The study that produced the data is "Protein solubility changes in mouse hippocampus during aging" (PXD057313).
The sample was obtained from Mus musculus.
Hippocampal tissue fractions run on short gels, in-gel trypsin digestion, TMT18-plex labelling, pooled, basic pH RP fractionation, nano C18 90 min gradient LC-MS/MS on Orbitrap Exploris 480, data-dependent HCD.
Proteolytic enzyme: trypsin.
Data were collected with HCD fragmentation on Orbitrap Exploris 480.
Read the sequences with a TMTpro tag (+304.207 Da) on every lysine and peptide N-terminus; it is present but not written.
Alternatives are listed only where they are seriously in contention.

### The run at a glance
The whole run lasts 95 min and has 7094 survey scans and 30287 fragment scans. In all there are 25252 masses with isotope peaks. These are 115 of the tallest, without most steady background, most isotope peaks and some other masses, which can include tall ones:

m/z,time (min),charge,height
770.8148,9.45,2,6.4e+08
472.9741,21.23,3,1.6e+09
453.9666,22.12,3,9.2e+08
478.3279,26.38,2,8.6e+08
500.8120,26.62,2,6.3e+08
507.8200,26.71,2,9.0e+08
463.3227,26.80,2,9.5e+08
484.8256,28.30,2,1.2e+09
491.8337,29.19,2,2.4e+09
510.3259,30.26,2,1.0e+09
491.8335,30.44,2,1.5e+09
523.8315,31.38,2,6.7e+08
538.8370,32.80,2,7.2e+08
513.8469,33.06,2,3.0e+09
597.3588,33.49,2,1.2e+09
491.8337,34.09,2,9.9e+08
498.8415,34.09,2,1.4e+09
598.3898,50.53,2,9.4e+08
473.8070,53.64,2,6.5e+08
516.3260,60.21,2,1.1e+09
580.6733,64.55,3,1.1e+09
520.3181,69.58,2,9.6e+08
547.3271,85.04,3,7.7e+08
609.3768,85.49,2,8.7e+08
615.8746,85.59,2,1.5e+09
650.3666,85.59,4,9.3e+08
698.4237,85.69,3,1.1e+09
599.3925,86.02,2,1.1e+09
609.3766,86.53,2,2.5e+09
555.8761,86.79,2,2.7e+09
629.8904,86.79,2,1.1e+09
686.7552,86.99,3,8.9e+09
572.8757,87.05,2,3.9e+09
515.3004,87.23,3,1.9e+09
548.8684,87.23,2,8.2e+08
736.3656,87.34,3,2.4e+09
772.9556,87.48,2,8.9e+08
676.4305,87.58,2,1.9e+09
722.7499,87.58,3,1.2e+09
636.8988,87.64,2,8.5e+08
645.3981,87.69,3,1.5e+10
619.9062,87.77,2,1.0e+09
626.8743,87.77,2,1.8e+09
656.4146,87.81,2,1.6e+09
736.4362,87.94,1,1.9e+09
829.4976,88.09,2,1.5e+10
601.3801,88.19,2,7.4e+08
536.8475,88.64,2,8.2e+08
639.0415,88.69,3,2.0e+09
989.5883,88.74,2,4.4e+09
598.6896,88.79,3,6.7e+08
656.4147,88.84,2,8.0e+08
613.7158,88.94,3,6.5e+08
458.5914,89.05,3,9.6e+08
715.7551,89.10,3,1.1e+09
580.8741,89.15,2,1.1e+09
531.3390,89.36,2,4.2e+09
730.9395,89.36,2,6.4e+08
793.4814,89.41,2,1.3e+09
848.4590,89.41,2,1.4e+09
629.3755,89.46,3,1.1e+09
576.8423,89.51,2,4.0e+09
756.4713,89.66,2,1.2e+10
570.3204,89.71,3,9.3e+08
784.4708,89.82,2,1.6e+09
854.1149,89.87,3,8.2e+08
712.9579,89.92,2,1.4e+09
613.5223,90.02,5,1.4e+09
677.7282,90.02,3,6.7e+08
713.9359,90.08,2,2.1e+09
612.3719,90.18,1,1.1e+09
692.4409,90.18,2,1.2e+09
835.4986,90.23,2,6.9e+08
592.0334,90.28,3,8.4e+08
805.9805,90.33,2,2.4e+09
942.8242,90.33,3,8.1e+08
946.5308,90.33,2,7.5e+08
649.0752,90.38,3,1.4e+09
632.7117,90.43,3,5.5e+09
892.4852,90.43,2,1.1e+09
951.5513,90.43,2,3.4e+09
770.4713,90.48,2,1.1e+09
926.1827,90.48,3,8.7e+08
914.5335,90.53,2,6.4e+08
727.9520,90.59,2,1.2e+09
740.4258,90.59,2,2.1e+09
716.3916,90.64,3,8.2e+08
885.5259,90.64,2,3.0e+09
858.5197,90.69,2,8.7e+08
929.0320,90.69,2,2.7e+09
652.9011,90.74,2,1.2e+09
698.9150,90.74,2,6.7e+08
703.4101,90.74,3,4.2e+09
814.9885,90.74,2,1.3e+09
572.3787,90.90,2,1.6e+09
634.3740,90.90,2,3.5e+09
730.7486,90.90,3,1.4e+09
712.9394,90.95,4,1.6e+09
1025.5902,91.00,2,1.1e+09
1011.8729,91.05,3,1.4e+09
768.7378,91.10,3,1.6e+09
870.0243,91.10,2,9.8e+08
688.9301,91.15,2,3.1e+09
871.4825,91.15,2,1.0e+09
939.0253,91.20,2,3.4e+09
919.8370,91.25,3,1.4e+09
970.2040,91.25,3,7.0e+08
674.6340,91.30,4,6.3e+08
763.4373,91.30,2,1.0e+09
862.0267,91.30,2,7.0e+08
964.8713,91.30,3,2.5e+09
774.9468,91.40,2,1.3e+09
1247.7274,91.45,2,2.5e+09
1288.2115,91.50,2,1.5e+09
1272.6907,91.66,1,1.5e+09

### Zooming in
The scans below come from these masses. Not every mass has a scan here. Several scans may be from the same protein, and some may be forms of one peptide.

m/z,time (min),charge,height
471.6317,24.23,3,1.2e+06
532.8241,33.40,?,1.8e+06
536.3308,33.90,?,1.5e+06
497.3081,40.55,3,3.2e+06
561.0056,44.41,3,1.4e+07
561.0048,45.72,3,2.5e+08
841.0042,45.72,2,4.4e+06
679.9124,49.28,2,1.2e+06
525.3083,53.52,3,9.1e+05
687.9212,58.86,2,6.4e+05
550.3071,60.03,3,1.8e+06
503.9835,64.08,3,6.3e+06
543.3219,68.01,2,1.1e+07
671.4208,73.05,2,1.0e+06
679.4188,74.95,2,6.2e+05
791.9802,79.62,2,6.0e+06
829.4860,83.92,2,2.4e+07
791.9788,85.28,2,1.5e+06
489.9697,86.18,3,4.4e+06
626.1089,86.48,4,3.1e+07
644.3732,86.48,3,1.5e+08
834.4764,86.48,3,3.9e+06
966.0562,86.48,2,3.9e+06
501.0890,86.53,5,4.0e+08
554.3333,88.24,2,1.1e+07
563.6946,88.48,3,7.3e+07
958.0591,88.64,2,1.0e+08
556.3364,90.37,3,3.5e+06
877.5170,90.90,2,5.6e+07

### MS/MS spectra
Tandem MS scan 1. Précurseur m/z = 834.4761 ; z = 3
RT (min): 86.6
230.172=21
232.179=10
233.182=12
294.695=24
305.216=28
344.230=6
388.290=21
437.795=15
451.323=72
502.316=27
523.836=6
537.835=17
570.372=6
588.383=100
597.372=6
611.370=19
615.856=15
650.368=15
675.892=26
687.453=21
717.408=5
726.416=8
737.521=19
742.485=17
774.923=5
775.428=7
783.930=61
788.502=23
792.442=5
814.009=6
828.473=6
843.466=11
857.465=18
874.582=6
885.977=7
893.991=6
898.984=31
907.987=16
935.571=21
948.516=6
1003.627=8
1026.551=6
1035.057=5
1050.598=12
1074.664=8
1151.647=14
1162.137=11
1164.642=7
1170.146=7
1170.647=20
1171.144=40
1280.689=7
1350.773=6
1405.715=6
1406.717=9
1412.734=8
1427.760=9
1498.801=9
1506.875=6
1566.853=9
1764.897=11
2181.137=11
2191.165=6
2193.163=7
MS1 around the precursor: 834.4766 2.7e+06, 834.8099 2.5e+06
Assignment: KHEAFETDFTVHK
Confidence in the match: 0.99
Fragment matches: y2 2+ = 294.70; intact tag = 305.22; y3 2+ = 344.23; b2 2+ = 437.80; y1 = 451.32; b3 2+ = 502.32; b4 2+ = 537.84; y2-H2O = 570.37; y2 = 588.38; b5 2+ = 611.37; b6 2+ = 675.89; y3 = 687.45; b7-H2O 2+ = 717.41; b7 2+ = 726.42; b1 = 737.52; b8-H2O 2+ = 774.92; b8-H2O 2+ isotope = 775.43; b8 2+ = 783.93; y4 = 788.50; precursor-H2O 3+ = 828.47; b9 2+ = 857.47; b2 = 874.58; b10-H2O 2+ = 898.98; b10 2+ = 907.99; y5 = 935.57; b11-H2O 2+ = 948.52; b3 = 1003.63; y6 = 1050.60; b4 = 1074.66; y7 = 1151.65; y8 = 1280.69; b6 = 1350.77; y9 = 1427.76; y10 = 1498.80; b8 = 1566.85; y12 = 1764.90

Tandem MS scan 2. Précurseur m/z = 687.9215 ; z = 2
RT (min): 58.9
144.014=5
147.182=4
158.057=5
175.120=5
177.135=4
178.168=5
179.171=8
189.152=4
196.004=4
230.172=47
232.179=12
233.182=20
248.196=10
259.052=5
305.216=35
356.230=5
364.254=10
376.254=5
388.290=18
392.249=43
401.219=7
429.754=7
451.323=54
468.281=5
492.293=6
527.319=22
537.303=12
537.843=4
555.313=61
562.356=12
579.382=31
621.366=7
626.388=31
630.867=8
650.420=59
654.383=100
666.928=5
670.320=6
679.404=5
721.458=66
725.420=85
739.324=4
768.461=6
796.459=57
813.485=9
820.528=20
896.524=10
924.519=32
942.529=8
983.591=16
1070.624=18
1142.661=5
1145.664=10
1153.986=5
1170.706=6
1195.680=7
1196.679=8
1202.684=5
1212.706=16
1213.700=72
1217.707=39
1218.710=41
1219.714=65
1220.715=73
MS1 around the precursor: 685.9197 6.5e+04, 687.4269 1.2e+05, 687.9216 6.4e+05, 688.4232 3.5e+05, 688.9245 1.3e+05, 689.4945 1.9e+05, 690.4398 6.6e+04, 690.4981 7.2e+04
Assignment: SYVAAQK
Confidence in the match: 0.99
Fragment matches: intact tag = 305.22; a1 = 364.25; b1 = 392.25; y1 = 451.32; a2 = 527.32; b2-H2O = 537.30; b2 = 555.31; y2-NH3 = 562.36; y2 = 579.38; a3 = 626.39; y3 = 650.42; b3 = 654.38; precursor-NH3 2+ = 679.40; y4 = 721.46; b4 = 725.42; a5 = 768.46; b5 = 796.46; y5 = 820.53; a6 = 896.52; b6 = 924.52; y6 = 983.59

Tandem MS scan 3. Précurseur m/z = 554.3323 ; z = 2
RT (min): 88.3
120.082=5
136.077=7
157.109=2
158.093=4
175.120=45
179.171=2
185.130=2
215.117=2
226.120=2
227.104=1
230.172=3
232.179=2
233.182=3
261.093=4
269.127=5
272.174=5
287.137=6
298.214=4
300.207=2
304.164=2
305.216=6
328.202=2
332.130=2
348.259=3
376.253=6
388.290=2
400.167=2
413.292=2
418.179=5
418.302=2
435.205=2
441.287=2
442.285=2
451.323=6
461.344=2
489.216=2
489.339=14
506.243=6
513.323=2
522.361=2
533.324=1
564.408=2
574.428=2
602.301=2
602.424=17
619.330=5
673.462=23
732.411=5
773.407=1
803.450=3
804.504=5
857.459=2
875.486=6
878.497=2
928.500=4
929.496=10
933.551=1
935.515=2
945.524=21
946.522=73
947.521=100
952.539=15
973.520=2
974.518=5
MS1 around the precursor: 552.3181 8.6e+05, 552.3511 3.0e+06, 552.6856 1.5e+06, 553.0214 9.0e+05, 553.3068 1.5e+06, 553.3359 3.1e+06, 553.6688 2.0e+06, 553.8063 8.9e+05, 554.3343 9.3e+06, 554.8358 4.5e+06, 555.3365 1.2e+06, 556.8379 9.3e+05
Assignment: ALLAMER
Confidence in the match: 0.99
Fragment matches: y1-H2O = 157.11; y1-NH3 = 158.09; y1 = 175.12; y2-NH3 = 287.14; internal LLA = 298.21; y2 = 304.16; intact tag = 305.22; internal AME = 332.13; a1 = 348.26; b1 = 376.25; y3-NH3 = 418.18; y3 = 435.21; a2 = 461.34; y4-NH3 = 489.22; b2 = 489.34; y4 = 506.24; a3 = 574.43; y5-NH3 = 602.30; b3 = 602.42; y5 = 619.33; b4 = 673.46; y6 = 732.41; b5 = 804.50; b6 = 933.55

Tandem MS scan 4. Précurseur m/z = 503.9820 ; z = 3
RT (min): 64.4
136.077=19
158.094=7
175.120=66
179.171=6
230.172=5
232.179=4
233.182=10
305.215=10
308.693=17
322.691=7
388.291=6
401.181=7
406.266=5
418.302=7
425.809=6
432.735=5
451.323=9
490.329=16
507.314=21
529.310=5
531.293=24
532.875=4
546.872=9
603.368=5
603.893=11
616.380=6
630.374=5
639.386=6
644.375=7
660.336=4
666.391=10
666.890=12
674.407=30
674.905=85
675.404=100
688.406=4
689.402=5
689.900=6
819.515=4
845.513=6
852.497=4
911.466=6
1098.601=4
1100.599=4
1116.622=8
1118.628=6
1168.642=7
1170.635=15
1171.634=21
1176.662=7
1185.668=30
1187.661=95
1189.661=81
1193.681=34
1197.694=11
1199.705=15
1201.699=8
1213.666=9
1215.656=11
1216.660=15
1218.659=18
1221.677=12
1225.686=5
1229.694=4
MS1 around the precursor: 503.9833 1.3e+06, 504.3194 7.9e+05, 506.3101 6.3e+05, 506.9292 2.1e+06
Assignment: IKELNER
Confidence in the match: 0.85
Also possible: LKELNER - 0.05; IKEINER - 0.05
The I/L forms fit the peaks equally well.
Fragment matches (best match): y1-NH3 = 158.09; y1 = 175.12; intact tag = 305.22; y3-NH3 = 401.18; b1 = 418.30; b2 2+ = 425.81; b3 2+ = 490.33; y4 = 531.29; b4 2+ = 546.87; b5 2+ = 603.89; y5 = 660.34

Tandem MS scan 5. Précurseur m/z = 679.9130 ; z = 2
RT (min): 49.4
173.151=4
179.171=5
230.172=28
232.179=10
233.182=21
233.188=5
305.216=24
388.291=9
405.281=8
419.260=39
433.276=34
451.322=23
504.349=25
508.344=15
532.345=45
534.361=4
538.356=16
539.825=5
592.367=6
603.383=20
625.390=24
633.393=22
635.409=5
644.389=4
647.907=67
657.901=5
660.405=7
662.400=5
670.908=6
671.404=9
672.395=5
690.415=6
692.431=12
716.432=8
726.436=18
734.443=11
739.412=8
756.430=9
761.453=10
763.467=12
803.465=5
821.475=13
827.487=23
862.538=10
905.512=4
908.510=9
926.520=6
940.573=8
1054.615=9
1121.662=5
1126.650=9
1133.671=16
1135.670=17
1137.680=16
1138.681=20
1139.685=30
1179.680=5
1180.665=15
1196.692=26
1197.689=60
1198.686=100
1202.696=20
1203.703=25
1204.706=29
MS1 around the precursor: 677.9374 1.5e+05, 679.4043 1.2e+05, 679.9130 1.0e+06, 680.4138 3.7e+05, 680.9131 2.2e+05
Assignment: NLTTSSK
Confidence in the match: 0.99
Fragment matches: intact tag = 305.22; b1 = 419.26; y1 = 451.32; a2 = 504.35; b2 = 532.35; y2 = 538.36; y3 = 625.39; b3 = 633.39; precursor-H2O 2+ = 670.91; precursor-NH3 2+ = 671.40; b4-H2O = 716.43; y4 = 726.44; b4 = 734.44; b5-H2O = 803.47; b5 = 821.48; y5 = 827.49; b6 = 908.51; y6 = 940.57
Further peaks fit a co-eluting peptide: QVAGTM(ox)K (2+, m/z 679.91): b3 = 603.38; b4 = 660.41; y4 = 756.43; b5 = 761.45

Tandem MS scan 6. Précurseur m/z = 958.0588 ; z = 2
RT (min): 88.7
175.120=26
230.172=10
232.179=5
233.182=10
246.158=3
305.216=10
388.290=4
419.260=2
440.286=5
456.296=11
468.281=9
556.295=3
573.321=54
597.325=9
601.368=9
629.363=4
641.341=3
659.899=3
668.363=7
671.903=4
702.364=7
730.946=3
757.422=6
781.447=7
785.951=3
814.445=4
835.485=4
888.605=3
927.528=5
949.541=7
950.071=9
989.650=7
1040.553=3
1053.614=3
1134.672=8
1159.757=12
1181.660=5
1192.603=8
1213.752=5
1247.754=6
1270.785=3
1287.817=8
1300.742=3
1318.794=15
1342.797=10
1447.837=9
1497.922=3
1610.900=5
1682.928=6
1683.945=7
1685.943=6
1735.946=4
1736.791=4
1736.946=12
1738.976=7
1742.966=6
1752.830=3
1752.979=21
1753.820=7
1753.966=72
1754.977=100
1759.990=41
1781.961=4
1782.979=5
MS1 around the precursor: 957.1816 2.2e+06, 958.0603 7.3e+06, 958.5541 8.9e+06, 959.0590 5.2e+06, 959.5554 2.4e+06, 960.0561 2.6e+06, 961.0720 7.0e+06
Assignment: YEALKEPMVAR
Confidence in the match: 0.99
Fragment matches: y1 = 175.12; y2 = 246.16; intact tag = 305.22; a1 = 440.29; b1 = 468.28; y5-NH3 = 556.30; y5 = 573.32; b2 = 597.33; y9 2+ = 659.90; b3 = 668.36; b6 2+ = 671.90; y6 = 702.36; b4 = 781.45; b8 2+ = 785.95; b9 2+ = 835.49; precursor-NH3 2+ = 949.54; y7 = 1134.67; b5 = 1213.75; y8 = 1247.75; y9 = 1318.79; b6 = 1342.80; y10 = 1447.84

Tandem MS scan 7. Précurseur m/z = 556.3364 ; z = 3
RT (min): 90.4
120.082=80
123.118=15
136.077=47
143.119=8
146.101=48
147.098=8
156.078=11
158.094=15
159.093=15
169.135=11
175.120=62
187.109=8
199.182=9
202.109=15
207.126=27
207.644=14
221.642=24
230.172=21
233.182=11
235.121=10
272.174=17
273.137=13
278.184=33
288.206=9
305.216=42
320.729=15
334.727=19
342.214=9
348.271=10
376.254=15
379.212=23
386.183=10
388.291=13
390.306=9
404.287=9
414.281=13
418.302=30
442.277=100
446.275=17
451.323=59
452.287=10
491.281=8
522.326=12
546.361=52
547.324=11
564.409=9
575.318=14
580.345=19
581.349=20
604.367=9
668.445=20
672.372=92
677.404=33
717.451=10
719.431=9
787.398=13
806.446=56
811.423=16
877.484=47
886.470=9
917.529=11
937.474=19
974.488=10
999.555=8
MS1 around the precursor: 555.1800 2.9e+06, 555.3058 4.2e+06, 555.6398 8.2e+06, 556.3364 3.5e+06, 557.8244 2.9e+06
Assignment: HLLLVDPEGTIR
Confidence in the match: 0.99
Fragment matches: y1-NH3 = 158.09; y1 = 175.12; b1 2+ = 221.64; b2 2+ = 278.18; y2 = 288.21; intact tag = 305.22; b3 2+ = 334.73; a1 = 414.28; b1 = 442.28; y4 = 446.28; y5 = 575.32; b3 = 668.45; y6 = 672.37; y7 = 787.40; y8 = 886.47; y9 = 999.56

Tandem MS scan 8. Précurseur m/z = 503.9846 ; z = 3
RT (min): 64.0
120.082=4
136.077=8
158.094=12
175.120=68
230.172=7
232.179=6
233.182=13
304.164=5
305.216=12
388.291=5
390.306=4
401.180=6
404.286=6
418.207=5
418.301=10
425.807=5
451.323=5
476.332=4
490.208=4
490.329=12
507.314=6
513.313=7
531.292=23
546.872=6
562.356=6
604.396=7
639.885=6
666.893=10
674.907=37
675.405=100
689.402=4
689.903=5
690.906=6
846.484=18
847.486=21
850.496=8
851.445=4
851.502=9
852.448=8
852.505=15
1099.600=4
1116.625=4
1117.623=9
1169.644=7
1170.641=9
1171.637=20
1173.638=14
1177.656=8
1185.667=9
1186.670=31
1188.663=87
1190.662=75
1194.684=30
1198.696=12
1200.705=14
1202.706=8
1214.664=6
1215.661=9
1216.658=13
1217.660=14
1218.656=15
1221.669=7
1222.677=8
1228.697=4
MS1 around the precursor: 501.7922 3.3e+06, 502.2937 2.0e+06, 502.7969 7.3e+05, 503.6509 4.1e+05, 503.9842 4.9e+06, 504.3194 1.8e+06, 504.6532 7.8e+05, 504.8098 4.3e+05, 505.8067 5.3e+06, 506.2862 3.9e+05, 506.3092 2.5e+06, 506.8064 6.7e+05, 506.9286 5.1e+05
Same precursor as scan 4 and at about the same time. Recurring here: scan 4's b1, b2 2+, b3 2+, b4 2+, y1 and y4.
Assignment: IKELNER
Confidence in the match: 0.85
Also possible: LKELNER - 0.05; IKEINER - 0.05
The I/L forms fit the peaks equally well.
Fragment matches (best match): y1-NH3 = 158.09; y1 = 175.12; y2 = 304.16; intact tag = 305.22; a1 = 390.31; y3-NH3 = 401.18; y3 = 418.21; b1 = 418.30; b2 2+ = 425.81; b3 2+ = 490.33; y4 = 531.29; b4 2+ = 546.87

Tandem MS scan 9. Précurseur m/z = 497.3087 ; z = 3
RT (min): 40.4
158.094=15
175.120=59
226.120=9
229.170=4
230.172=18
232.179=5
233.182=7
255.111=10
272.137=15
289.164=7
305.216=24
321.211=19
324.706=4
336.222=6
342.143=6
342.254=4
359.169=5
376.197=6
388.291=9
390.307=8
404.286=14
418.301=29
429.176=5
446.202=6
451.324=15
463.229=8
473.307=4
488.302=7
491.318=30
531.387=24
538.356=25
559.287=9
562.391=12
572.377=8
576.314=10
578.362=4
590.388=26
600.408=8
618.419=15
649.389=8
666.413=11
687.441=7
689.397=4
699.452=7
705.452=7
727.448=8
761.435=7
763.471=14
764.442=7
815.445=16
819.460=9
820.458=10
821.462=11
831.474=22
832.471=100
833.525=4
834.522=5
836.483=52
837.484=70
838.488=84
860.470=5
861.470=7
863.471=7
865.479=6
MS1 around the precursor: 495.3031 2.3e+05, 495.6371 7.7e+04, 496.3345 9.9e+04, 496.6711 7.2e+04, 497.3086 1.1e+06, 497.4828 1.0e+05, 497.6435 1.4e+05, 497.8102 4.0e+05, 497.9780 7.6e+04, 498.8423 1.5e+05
Assignment: VSVHPQSK
Confidence in the match: 0.99
Fragment matches: intact tag = 305.22; y3-H2O 2+ = 324.71; b1 = 404.29; y1 = 451.32; b2-H2O = 473.31; b2 = 491.32; y2 = 538.36; a3 = 562.39; b3-H2O = 572.38; b3 = 590.39; y3-NH3 = 649.39; y3 = 666.41; a4 = 699.45; b4 = 727.45; y4 = 763.47

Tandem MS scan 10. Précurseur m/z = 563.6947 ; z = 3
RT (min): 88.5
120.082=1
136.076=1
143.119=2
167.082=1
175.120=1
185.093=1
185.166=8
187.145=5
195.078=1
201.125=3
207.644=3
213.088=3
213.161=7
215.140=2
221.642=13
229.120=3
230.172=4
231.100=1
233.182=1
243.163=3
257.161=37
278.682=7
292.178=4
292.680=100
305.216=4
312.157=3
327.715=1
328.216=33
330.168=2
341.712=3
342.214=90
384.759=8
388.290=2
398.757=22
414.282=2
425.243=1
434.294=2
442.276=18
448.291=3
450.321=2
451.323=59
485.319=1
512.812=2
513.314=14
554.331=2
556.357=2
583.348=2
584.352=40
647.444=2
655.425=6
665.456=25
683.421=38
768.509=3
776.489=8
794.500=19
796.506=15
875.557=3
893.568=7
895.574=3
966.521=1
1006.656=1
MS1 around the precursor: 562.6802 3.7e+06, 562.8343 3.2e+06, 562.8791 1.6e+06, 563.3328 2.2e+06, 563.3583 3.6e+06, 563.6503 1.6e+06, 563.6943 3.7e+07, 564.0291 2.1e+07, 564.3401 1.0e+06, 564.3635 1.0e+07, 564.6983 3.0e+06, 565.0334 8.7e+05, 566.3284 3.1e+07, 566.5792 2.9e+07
Assignment: HAAVLVETIK
Confidence in the match: 0.99
Fragment matches: internal VL-CO = 185.17; internal TI-CO = 187.15; internal VE-CO = 201.13; internal ET-H2O = 213.09; internal VL = 213.16; internal TI = 215.14; b1 2+ = 221.64; internal VE = 229.12; internal ET = 231.10; b2 2+ = 257.16; b3 2+ = 292.68; intact tag = 305.22; internal VET-H2O = 312.16; internal VET = 330.17; b4 2+ = 342.21; b5 2+ = 398.76; a1 = 414.28; y1-NH3 = 434.29; b1 = 442.28; b6 2+ = 448.29; y1 = 451.32; a2 = 485.32; b7 2+ = 512.81; b2 = 513.31; b8-H2O 2+ = 554.33; a3 = 556.36; b3 = 584.35; y3-H2O = 647.44; a4 = 655.43; y3 = 665.46; b4 = 683.42; a5 = 768.51; y4-H2O = 776.49; y4 = 794.50; b5 = 796.51; y5-H2O = 875.56; y5 = 893.57; b6 = 895.57; y6 = 1006.66

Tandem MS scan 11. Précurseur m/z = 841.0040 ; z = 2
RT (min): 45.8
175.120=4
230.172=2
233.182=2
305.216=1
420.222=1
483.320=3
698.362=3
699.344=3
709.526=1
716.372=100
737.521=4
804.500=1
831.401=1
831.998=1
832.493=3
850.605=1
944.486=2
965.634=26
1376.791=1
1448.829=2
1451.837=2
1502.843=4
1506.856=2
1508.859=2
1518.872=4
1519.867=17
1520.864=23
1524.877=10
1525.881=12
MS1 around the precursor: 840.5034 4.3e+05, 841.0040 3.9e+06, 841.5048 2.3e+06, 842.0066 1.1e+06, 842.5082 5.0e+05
Assignment: KLDPAQSASR
Confidence in the match: 0.99
Fragment matches: y1 = 175.12; intact tag = 305.22; y4 = 420.22; y7-H2O = 698.36; y7-NH3 = 699.34; a1 = 709.53; y7 = 716.37; b1 = 737.52; y8 = 831.40; precursor-H2O 2+ = 832.00; precursor-NH3 2+ = 832.49; b2 = 850.61; y9 = 944.49; b3 = 965.63

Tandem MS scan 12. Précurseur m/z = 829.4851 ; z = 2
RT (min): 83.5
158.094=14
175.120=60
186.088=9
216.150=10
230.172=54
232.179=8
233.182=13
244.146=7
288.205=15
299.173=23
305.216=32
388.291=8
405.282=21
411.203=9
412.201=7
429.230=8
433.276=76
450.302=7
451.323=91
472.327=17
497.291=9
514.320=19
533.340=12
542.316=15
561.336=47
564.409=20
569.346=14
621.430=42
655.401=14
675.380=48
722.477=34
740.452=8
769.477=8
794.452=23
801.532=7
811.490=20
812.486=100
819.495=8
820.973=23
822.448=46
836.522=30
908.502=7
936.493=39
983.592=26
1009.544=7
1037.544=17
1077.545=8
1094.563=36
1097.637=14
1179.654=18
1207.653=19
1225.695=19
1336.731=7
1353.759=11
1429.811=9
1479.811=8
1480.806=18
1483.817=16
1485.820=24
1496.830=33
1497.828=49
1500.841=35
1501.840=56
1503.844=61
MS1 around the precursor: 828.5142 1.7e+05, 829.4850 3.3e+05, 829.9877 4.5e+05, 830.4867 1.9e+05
Assignment: QQNFNTGIK
Confidence in the match: 0.99
Fragment matches: intact tag = 305.22; a1 = 405.28; b1 = 433.28; y1 = 451.32; a2 = 533.34; b2 = 561.34; y2 = 564.41; y3 = 621.43; b3 = 675.38; y4 = 722.48; a4 = 794.45; y5-NH3 = 819.50; precursor-NH3 2+ = 820.97; b4 = 822.45; y5 = 836.52; a5 = 908.50; b5 = 936.49; y6 = 983.59; a6 = 1009.54; b6 = 1037.54; b7-NH3 = 1077.55; b7 = 1094.56; y7 = 1097.64; a8 = 1179.65; b8 = 1207.65; y8 = 1225.70

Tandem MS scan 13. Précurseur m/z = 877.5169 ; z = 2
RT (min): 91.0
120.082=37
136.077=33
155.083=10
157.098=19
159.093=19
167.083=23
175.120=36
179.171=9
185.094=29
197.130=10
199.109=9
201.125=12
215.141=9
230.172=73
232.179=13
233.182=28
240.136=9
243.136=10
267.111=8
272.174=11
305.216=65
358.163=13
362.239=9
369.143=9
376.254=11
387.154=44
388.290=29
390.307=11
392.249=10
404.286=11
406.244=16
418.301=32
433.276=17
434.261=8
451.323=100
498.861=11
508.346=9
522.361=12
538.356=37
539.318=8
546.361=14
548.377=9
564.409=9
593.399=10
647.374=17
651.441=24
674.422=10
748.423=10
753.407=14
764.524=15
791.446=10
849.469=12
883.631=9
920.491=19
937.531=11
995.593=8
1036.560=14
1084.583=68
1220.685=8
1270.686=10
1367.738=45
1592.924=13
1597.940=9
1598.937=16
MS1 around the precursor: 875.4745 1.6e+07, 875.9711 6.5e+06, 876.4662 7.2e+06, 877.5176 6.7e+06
Assignment: GALMNEIQAAK
Confidence in the match: 0.99
Fragment matches: intact tag = 305.22; b1 = 362.24; b2 = 433.28; y1 = 451.32; y2 = 522.36; y7 2+ = 539.32; b3 = 546.36; y3 = 593.40; b5 = 791.45; b6 = 920.49

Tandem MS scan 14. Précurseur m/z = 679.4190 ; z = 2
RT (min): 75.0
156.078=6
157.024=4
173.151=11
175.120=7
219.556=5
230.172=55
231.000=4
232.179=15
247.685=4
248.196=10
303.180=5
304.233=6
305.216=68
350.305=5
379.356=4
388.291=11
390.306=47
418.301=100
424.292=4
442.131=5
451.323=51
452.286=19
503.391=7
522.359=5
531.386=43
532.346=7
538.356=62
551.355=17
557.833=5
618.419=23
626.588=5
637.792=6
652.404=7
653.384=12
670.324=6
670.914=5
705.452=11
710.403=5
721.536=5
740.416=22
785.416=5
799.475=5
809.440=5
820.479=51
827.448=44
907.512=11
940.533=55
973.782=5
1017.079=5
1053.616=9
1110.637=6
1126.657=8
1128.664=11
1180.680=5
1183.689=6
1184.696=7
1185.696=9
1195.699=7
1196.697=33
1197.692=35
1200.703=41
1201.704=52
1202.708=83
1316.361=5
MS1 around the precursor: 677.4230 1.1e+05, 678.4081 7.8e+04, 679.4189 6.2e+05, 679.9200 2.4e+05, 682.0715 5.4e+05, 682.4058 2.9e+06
Assignment: IISSDSK
Confidence in the match: 0.99
Fragment matches: intact tag = 305.22; a1 = 390.31; b1 = 418.30; y1 = 451.32; a2 = 503.39; b2 = 531.39; y2 = 538.36; b3 = 618.42; y3 = 653.38; b4 = 705.45; y4 = 740.42; y5-H2O = 809.44; b5 = 820.48; y5 = 827.45; b6 = 907.51; y6 = 940.53

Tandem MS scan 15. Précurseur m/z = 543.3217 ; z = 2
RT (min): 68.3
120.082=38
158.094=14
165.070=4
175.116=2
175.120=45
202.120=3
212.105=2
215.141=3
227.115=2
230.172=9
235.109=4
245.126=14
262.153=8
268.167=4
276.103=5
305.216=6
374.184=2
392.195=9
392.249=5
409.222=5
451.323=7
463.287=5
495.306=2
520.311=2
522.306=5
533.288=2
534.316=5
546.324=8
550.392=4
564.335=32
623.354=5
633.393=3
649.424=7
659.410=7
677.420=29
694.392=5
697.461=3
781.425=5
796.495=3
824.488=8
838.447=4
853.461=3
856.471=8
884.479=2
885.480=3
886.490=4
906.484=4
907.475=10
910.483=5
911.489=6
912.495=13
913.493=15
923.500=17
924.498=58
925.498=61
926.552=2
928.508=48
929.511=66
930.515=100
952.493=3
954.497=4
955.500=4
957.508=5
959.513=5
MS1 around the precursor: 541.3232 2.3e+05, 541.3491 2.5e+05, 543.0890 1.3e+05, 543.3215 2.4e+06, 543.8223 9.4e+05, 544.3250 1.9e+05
Assignment: SATLFSR
Confidence in the match: 0.99
Fragment matches: imm F = 120.08; y1-NH3 = 158.09; y1 = 175.12; y2-NH3 = 245.13; y2 = 262.15; intact tag = 305.22; y3-NH3 = 392.20; b1 = 392.25; y3 = 409.22; b2 = 463.29; y4 = 522.31; precursor-H2O 2+ = 534.32; b3-H2O = 546.32; b3 = 564.34; y5 = 623.35; a4 = 649.42; b4-H2O = 659.41; b4 = 677.42; y6 = 694.39; a5 = 796.50; b5 = 824.49

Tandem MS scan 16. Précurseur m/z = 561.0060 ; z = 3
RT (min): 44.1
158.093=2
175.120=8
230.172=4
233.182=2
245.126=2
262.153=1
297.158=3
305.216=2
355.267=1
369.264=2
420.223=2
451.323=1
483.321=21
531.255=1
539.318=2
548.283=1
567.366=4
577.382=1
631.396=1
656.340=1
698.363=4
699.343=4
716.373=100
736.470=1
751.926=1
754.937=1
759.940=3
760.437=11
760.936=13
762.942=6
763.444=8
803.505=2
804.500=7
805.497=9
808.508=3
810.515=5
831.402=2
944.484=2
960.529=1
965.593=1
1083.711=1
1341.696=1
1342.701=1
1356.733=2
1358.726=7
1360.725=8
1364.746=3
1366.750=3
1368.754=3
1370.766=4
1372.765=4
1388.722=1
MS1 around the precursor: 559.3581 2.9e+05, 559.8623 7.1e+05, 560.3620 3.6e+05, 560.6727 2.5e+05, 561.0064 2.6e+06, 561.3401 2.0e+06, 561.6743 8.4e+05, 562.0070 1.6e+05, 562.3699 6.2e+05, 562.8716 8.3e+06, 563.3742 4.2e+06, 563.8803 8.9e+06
The same neutral mass as scan 11, in a different charge state, but 2 min earlier. Shared peaks include scan 11's y1, y4, y7, y8 and y9.
Assignment: KLDPAQSASR
Confidence in the match: 0.99
Fragment matches: y1-NH3 = 158.09; y1 = 175.12; y2-NH3 = 245.13; y2 = 262.15; internal PAQ = 297.16; intact tag = 305.22; b1 2+ = 369.26; y4 = 420.22; b3 2+ = 483.32; y5-NH3 = 531.26; y5 = 548.28; b5 2+ = 567.37; b6 2+ = 631.40; y7-H2O = 698.36; y7-NH3 = 699.34; y7 = 716.37; y8 = 831.40; y9 = 944.48

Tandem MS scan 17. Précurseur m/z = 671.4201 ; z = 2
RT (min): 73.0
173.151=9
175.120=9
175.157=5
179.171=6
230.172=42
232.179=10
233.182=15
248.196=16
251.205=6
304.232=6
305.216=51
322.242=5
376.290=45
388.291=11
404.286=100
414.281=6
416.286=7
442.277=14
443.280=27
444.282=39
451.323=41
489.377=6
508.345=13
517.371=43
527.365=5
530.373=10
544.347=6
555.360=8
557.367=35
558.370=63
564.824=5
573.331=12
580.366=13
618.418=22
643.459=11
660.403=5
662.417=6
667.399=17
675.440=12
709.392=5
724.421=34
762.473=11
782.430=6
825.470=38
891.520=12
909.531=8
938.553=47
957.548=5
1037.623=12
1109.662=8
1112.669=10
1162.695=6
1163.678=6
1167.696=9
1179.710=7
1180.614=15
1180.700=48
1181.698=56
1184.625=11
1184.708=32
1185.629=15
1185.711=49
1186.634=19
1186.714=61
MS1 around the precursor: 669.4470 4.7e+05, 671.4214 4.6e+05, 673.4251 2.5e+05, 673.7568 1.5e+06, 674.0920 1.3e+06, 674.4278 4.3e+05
Assignment: VLTGSEK
Confidence in the match: 0.99
Fragment matches: intact tag = 305.22; a1 = 376.29; b1 = 404.29; y1 = 451.32; a2 = 489.38; b2 = 517.37; y2 = 580.37; b3 = 618.42; precursor-H2O 2+ = 662.42; y3 = 667.40; b4 = 675.44; y4 = 724.42; b5 = 762.47; y5 = 825.47; b6 = 891.52; y6 = 938.55

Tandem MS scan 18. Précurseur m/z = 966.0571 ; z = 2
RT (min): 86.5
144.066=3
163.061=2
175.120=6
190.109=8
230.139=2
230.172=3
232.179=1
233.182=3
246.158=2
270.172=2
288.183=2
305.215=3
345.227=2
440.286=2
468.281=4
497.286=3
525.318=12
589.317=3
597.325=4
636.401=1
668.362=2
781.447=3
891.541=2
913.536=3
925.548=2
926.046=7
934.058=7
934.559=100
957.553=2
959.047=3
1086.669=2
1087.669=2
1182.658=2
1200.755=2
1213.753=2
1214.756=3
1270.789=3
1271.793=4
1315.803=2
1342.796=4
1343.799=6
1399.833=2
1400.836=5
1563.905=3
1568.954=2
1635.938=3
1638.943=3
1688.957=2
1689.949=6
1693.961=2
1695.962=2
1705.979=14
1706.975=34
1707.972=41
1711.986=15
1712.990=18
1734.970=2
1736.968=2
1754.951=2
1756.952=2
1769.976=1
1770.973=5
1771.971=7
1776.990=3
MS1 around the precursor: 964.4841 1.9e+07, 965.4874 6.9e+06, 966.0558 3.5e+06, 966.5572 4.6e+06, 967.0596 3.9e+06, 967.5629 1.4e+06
Against scan 6, the neutral mass is about 16.00 Da heavier. The peaks in common include that scan's b1, b2, b3, b4, b5, b6, y1 and y2. Moved by the same mass: scan 6's y5 to 589.32.
Assignment: YEALKEPM(ox)VAR
Confidence in the match: 0.90
Fragment matches: y1 = 175.12; y2 = 246.16; intact tag = 305.22; y3 = 345.23; a1 = 440.29; b1 = 468.28; y5-CH4SO = 525.32; y5 = 589.32; b2 = 597.33; b3 = 668.36; b4 = 781.45; precursor-CH4SO 2+ = 934.06; y7-CH4SO = 1086.67; y7-CH4SO isotope = 1087.67; b5 = 1213.75; b5 isotope = 1214.76; y9-CH4SO = 1270.79; b6 = 1342.80; b6 isotope = 1343.80; y10-CH4SO = 1399.83

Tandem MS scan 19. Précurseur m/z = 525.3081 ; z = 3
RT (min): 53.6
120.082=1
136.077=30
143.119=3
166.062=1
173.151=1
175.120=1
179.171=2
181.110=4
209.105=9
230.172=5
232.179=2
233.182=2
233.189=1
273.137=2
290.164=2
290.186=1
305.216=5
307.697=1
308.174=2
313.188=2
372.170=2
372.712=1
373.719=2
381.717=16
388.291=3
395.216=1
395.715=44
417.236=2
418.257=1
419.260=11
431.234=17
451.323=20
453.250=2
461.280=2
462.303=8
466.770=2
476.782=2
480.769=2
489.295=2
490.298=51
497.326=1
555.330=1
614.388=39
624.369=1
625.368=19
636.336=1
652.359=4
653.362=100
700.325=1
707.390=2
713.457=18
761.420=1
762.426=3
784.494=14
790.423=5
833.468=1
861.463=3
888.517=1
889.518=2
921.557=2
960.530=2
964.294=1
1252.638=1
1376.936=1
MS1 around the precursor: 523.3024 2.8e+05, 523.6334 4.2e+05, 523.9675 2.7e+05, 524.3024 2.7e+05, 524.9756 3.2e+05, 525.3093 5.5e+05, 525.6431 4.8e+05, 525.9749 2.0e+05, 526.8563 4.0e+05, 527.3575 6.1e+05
Assignment: NAYHAVYK
Confidence in the match: 0.99
Fragment matches: imm Y = 136.08; internal HA-CO = 181.11; internal HA = 209.11; intact tag = 305.22; y2 2+ = 307.70; internal HAV = 308.17; internal AYH = 372.17; b4 2+ = 395.72; b1 = 419.26; b5 2+ = 431.23; y1 = 451.32; y5 2+ = 461.28; a2 = 462.30; b6 2+ = 480.77; b2 = 490.30; y2 = 614.39; a3 = 625.37; b3-NH3 = 636.34; b3 = 653.36; y3 = 713.46; a4 = 762.43; y4 = 784.49; b4 = 790.42; a5 = 833.47; b5 = 861.46; y5 = 921.56; b6 = 960.53

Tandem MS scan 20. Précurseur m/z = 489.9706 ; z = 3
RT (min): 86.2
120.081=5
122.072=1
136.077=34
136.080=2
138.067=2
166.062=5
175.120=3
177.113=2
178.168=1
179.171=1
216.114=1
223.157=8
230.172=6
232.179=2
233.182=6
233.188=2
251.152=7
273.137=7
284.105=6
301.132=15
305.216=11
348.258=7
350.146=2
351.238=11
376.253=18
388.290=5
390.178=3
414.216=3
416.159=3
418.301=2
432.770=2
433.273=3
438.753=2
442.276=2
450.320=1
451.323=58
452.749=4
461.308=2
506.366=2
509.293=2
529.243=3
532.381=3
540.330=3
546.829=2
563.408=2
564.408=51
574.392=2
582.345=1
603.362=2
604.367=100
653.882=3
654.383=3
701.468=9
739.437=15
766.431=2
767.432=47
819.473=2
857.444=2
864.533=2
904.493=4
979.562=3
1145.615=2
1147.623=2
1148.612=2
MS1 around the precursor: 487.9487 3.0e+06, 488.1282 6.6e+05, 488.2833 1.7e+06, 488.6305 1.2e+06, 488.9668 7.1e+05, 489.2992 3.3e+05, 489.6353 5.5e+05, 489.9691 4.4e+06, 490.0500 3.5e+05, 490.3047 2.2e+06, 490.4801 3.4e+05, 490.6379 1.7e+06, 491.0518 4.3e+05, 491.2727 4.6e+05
Assignment: AIDYHLK
Confidence in the match: 0.99
Fragment matches: imm Y = 136.08; internal HL-CO = 223.16; internal HL = 251.15; internal YH-CO = 273.14; internal YH = 301.13; intact tag = 305.22; a1 = 348.26; y3 2+ = 351.24; b1 = 376.25; internal YHL = 414.22; internal DYH = 416.16; y4 2+ = 432.77; y1 = 451.32; b5 2+ = 452.75; b6 2+ = 509.29; internal IDYH = 529.24; y6 2+ = 546.83; y2 = 564.41; b3 = 604.37; y3 = 701.47; a4 = 739.44; b4 = 767.43; y4 = 864.53; b5 = 904.49; y5 = 979.56

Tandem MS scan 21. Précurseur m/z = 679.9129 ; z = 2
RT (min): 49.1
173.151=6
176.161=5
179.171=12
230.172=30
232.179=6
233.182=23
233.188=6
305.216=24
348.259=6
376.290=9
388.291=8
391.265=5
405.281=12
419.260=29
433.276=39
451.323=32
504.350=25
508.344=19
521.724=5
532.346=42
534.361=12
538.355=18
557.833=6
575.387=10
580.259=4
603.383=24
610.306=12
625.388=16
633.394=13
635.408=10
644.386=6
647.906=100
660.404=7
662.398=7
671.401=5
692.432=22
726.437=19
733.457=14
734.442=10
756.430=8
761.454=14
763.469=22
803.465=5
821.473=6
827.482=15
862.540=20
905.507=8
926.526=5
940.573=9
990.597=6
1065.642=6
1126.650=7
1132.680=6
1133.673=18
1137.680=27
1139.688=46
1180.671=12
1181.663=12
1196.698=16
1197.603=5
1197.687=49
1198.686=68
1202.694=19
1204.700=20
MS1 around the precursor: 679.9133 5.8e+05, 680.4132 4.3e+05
Same precursor as scan 5 and at about the same time. Shared peaks include scan 5's b4, b5, y1, y2, y3, y4, y5 and y6.
Assignment: NLTTSSK
Confidence in the match: 0.99
Fragment matches: intact tag = 305.22; a1 = 391.27; b1 = 419.26; y1 = 451.32; a2 = 504.35; b2 = 532.35; y2 = 538.36; y3 = 625.39; b3 = 633.39; precursor-NH3 2+ = 671.40; y4 = 726.44; b4 = 734.44; b5-H2O = 803.47; b5 = 821.47; y5 = 827.48; y6 = 940.57

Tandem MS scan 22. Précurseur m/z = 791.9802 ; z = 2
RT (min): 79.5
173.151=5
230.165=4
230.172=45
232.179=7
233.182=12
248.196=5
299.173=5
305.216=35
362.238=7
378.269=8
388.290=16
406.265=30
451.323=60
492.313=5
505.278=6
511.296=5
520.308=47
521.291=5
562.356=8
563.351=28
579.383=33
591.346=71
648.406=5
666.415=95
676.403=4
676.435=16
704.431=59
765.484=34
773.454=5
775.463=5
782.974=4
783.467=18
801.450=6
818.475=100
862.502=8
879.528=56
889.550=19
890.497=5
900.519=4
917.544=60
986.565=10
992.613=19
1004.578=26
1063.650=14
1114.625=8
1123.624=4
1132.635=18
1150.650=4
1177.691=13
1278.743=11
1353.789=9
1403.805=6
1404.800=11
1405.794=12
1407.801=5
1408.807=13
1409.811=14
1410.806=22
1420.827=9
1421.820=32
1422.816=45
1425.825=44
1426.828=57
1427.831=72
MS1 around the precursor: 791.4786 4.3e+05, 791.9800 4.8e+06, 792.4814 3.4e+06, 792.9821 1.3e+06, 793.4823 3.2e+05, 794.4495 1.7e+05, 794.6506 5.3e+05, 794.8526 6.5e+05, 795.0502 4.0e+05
Assignment: TNALNVSQK
Confidence in the match: 0.99
Fragment matches: internal NAL = 299.17; intact tag = 305.22; a1 = 378.27; b1 = 406.27; y1 = 451.32; a2 = 492.31; b2 = 520.31; y2-NH3 = 562.36; a3 = 563.35; y2 = 579.38; b3 = 591.35; y3-H2O = 648.41; y3 = 666.42; a4 = 676.44; b4 = 704.43; y4 = 765.48; precursor-H2O 2+ = 782.97; precursor-NH3 2+ = 783.47; b5-NH3 = 801.45; b5 = 818.48; y5-NH3 = 862.50; y5 = 879.53; a6 = 889.55; b6-NH3 = 900.52; b6 = 917.54; b7-H2O = 986.57; y6 = 992.61; b7 = 1004.58; y7 = 1063.65; b8-H2O = 1114.63; b8 = 1132.64; y8 = 1177.69

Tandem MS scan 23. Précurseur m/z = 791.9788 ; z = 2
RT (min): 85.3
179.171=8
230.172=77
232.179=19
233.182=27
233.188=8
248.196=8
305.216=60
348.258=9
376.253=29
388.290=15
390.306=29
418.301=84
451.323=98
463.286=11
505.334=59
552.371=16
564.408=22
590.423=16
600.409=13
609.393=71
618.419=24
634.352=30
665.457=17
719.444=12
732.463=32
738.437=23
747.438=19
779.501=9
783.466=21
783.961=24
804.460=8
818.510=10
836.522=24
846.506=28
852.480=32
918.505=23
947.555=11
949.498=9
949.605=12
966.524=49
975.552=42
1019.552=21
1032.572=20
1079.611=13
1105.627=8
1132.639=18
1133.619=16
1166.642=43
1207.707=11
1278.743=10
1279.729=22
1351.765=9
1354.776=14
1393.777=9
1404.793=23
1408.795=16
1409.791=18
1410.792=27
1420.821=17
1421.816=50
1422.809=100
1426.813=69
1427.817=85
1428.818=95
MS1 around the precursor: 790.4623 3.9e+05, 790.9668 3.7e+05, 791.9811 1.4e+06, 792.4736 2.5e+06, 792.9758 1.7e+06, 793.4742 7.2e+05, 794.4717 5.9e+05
Assignment: ASGNLGNTLK
Confidence in the match: 0.99
Fragment matches: intact tag = 305.22; a1 = 348.26; b1 = 376.25; y1 = 451.32; b2 = 463.29; y2 = 564.41; b4 = 634.35; y3 = 665.46; a5 = 719.44; b5 = 747.44; y4 = 779.50; precursor-NH3 2+ = 783.47; precursor-NH3 2+ isotope = 783.96; b6 = 804.46; y5-H2O = 818.51; y5 = 836.52; b7 = 918.51; y6 = 949.61; b8 = 1019.55; b9 = 1132.64; y9 = 1207.71

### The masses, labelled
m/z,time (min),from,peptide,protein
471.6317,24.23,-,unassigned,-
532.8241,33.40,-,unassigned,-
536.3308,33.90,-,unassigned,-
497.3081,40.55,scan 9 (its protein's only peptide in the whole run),VSVHPQSK,Mfap3l (rests on one peptide)
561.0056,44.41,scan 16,KLDPAQSASR,Sptan1
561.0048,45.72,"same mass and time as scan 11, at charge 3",KLDPAQSASR,Sptan1
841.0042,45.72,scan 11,KLDPAQSASR,Sptan1
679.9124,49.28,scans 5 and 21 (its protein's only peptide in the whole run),NLTTSSK,Smg7 (rests on one peptide)
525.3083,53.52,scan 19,NAYHAVYK,Nckap1
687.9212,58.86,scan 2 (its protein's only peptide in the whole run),SYVAAQK,Ttc8 (rests on one peptide)
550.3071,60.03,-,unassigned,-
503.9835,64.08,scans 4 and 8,IKELNER,Sptan1 (or a close relative)
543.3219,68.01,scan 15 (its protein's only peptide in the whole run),SATLFSR,Acly (rests on one peptide)
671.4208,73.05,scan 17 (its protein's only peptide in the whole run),VLTGSEK,Abca1 (rests on one peptide)
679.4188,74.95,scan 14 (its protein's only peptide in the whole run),IISSDSK,Dph7 (rests on one peptide)
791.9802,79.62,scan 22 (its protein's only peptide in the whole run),TNALNVSQK,Babam1 (rests on one peptide)
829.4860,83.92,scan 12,QQNFNTGIK,Sptan1
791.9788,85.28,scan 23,ASGNLGNTLK,Gpsm2 (or a close relative)
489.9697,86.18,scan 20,AIDYHLK,Gpsm2
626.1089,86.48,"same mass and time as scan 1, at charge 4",KHEAFETDFTVHK,Sptan1
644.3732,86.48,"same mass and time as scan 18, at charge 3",YEALKEPM(ox)VAR,Sptan1
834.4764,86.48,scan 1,KHEAFETDFTVHK,Sptan1
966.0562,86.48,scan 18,YEALKEPM(ox)VAR,Sptan1
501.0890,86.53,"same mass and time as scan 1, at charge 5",KHEAFETDFTVHK,Sptan1
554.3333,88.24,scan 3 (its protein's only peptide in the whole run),ALLAMER,Rimbp2 (rests on one peptide)
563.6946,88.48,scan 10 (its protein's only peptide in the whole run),HAAVLVETIK,Clasp2 (rests on one peptide)
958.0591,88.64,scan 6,YEALKEPMVAR,Sptan1
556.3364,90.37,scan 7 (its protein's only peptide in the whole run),HLLLVDPEGTIR,Shc3 (rests on one peptide)
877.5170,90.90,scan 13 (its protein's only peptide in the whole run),GALMNEIQAAK,Rabgap1l (rests on one peptide)

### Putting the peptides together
- Scans 1, 4, 6, 8, 11, 12, 16 and 18: 5 peptides of Spectrin alpha chain, non-erythrocytic 1 (Sptan1, P16546). These scans cover residues 766-776, 1023-1032, 1208-1214, 1660-1668 and 1911-1923 of its 2472 residues. 1 of the peptides could also come from a close relative.
- Scans 20 and 23: 2 peptides of G-protein-signaling modulator 2 (Gpsm2, Q8VDU0). These scans cover residues 104-113 and 301-307 of its 679 residues. 1 of the peptides could also come from a close relative.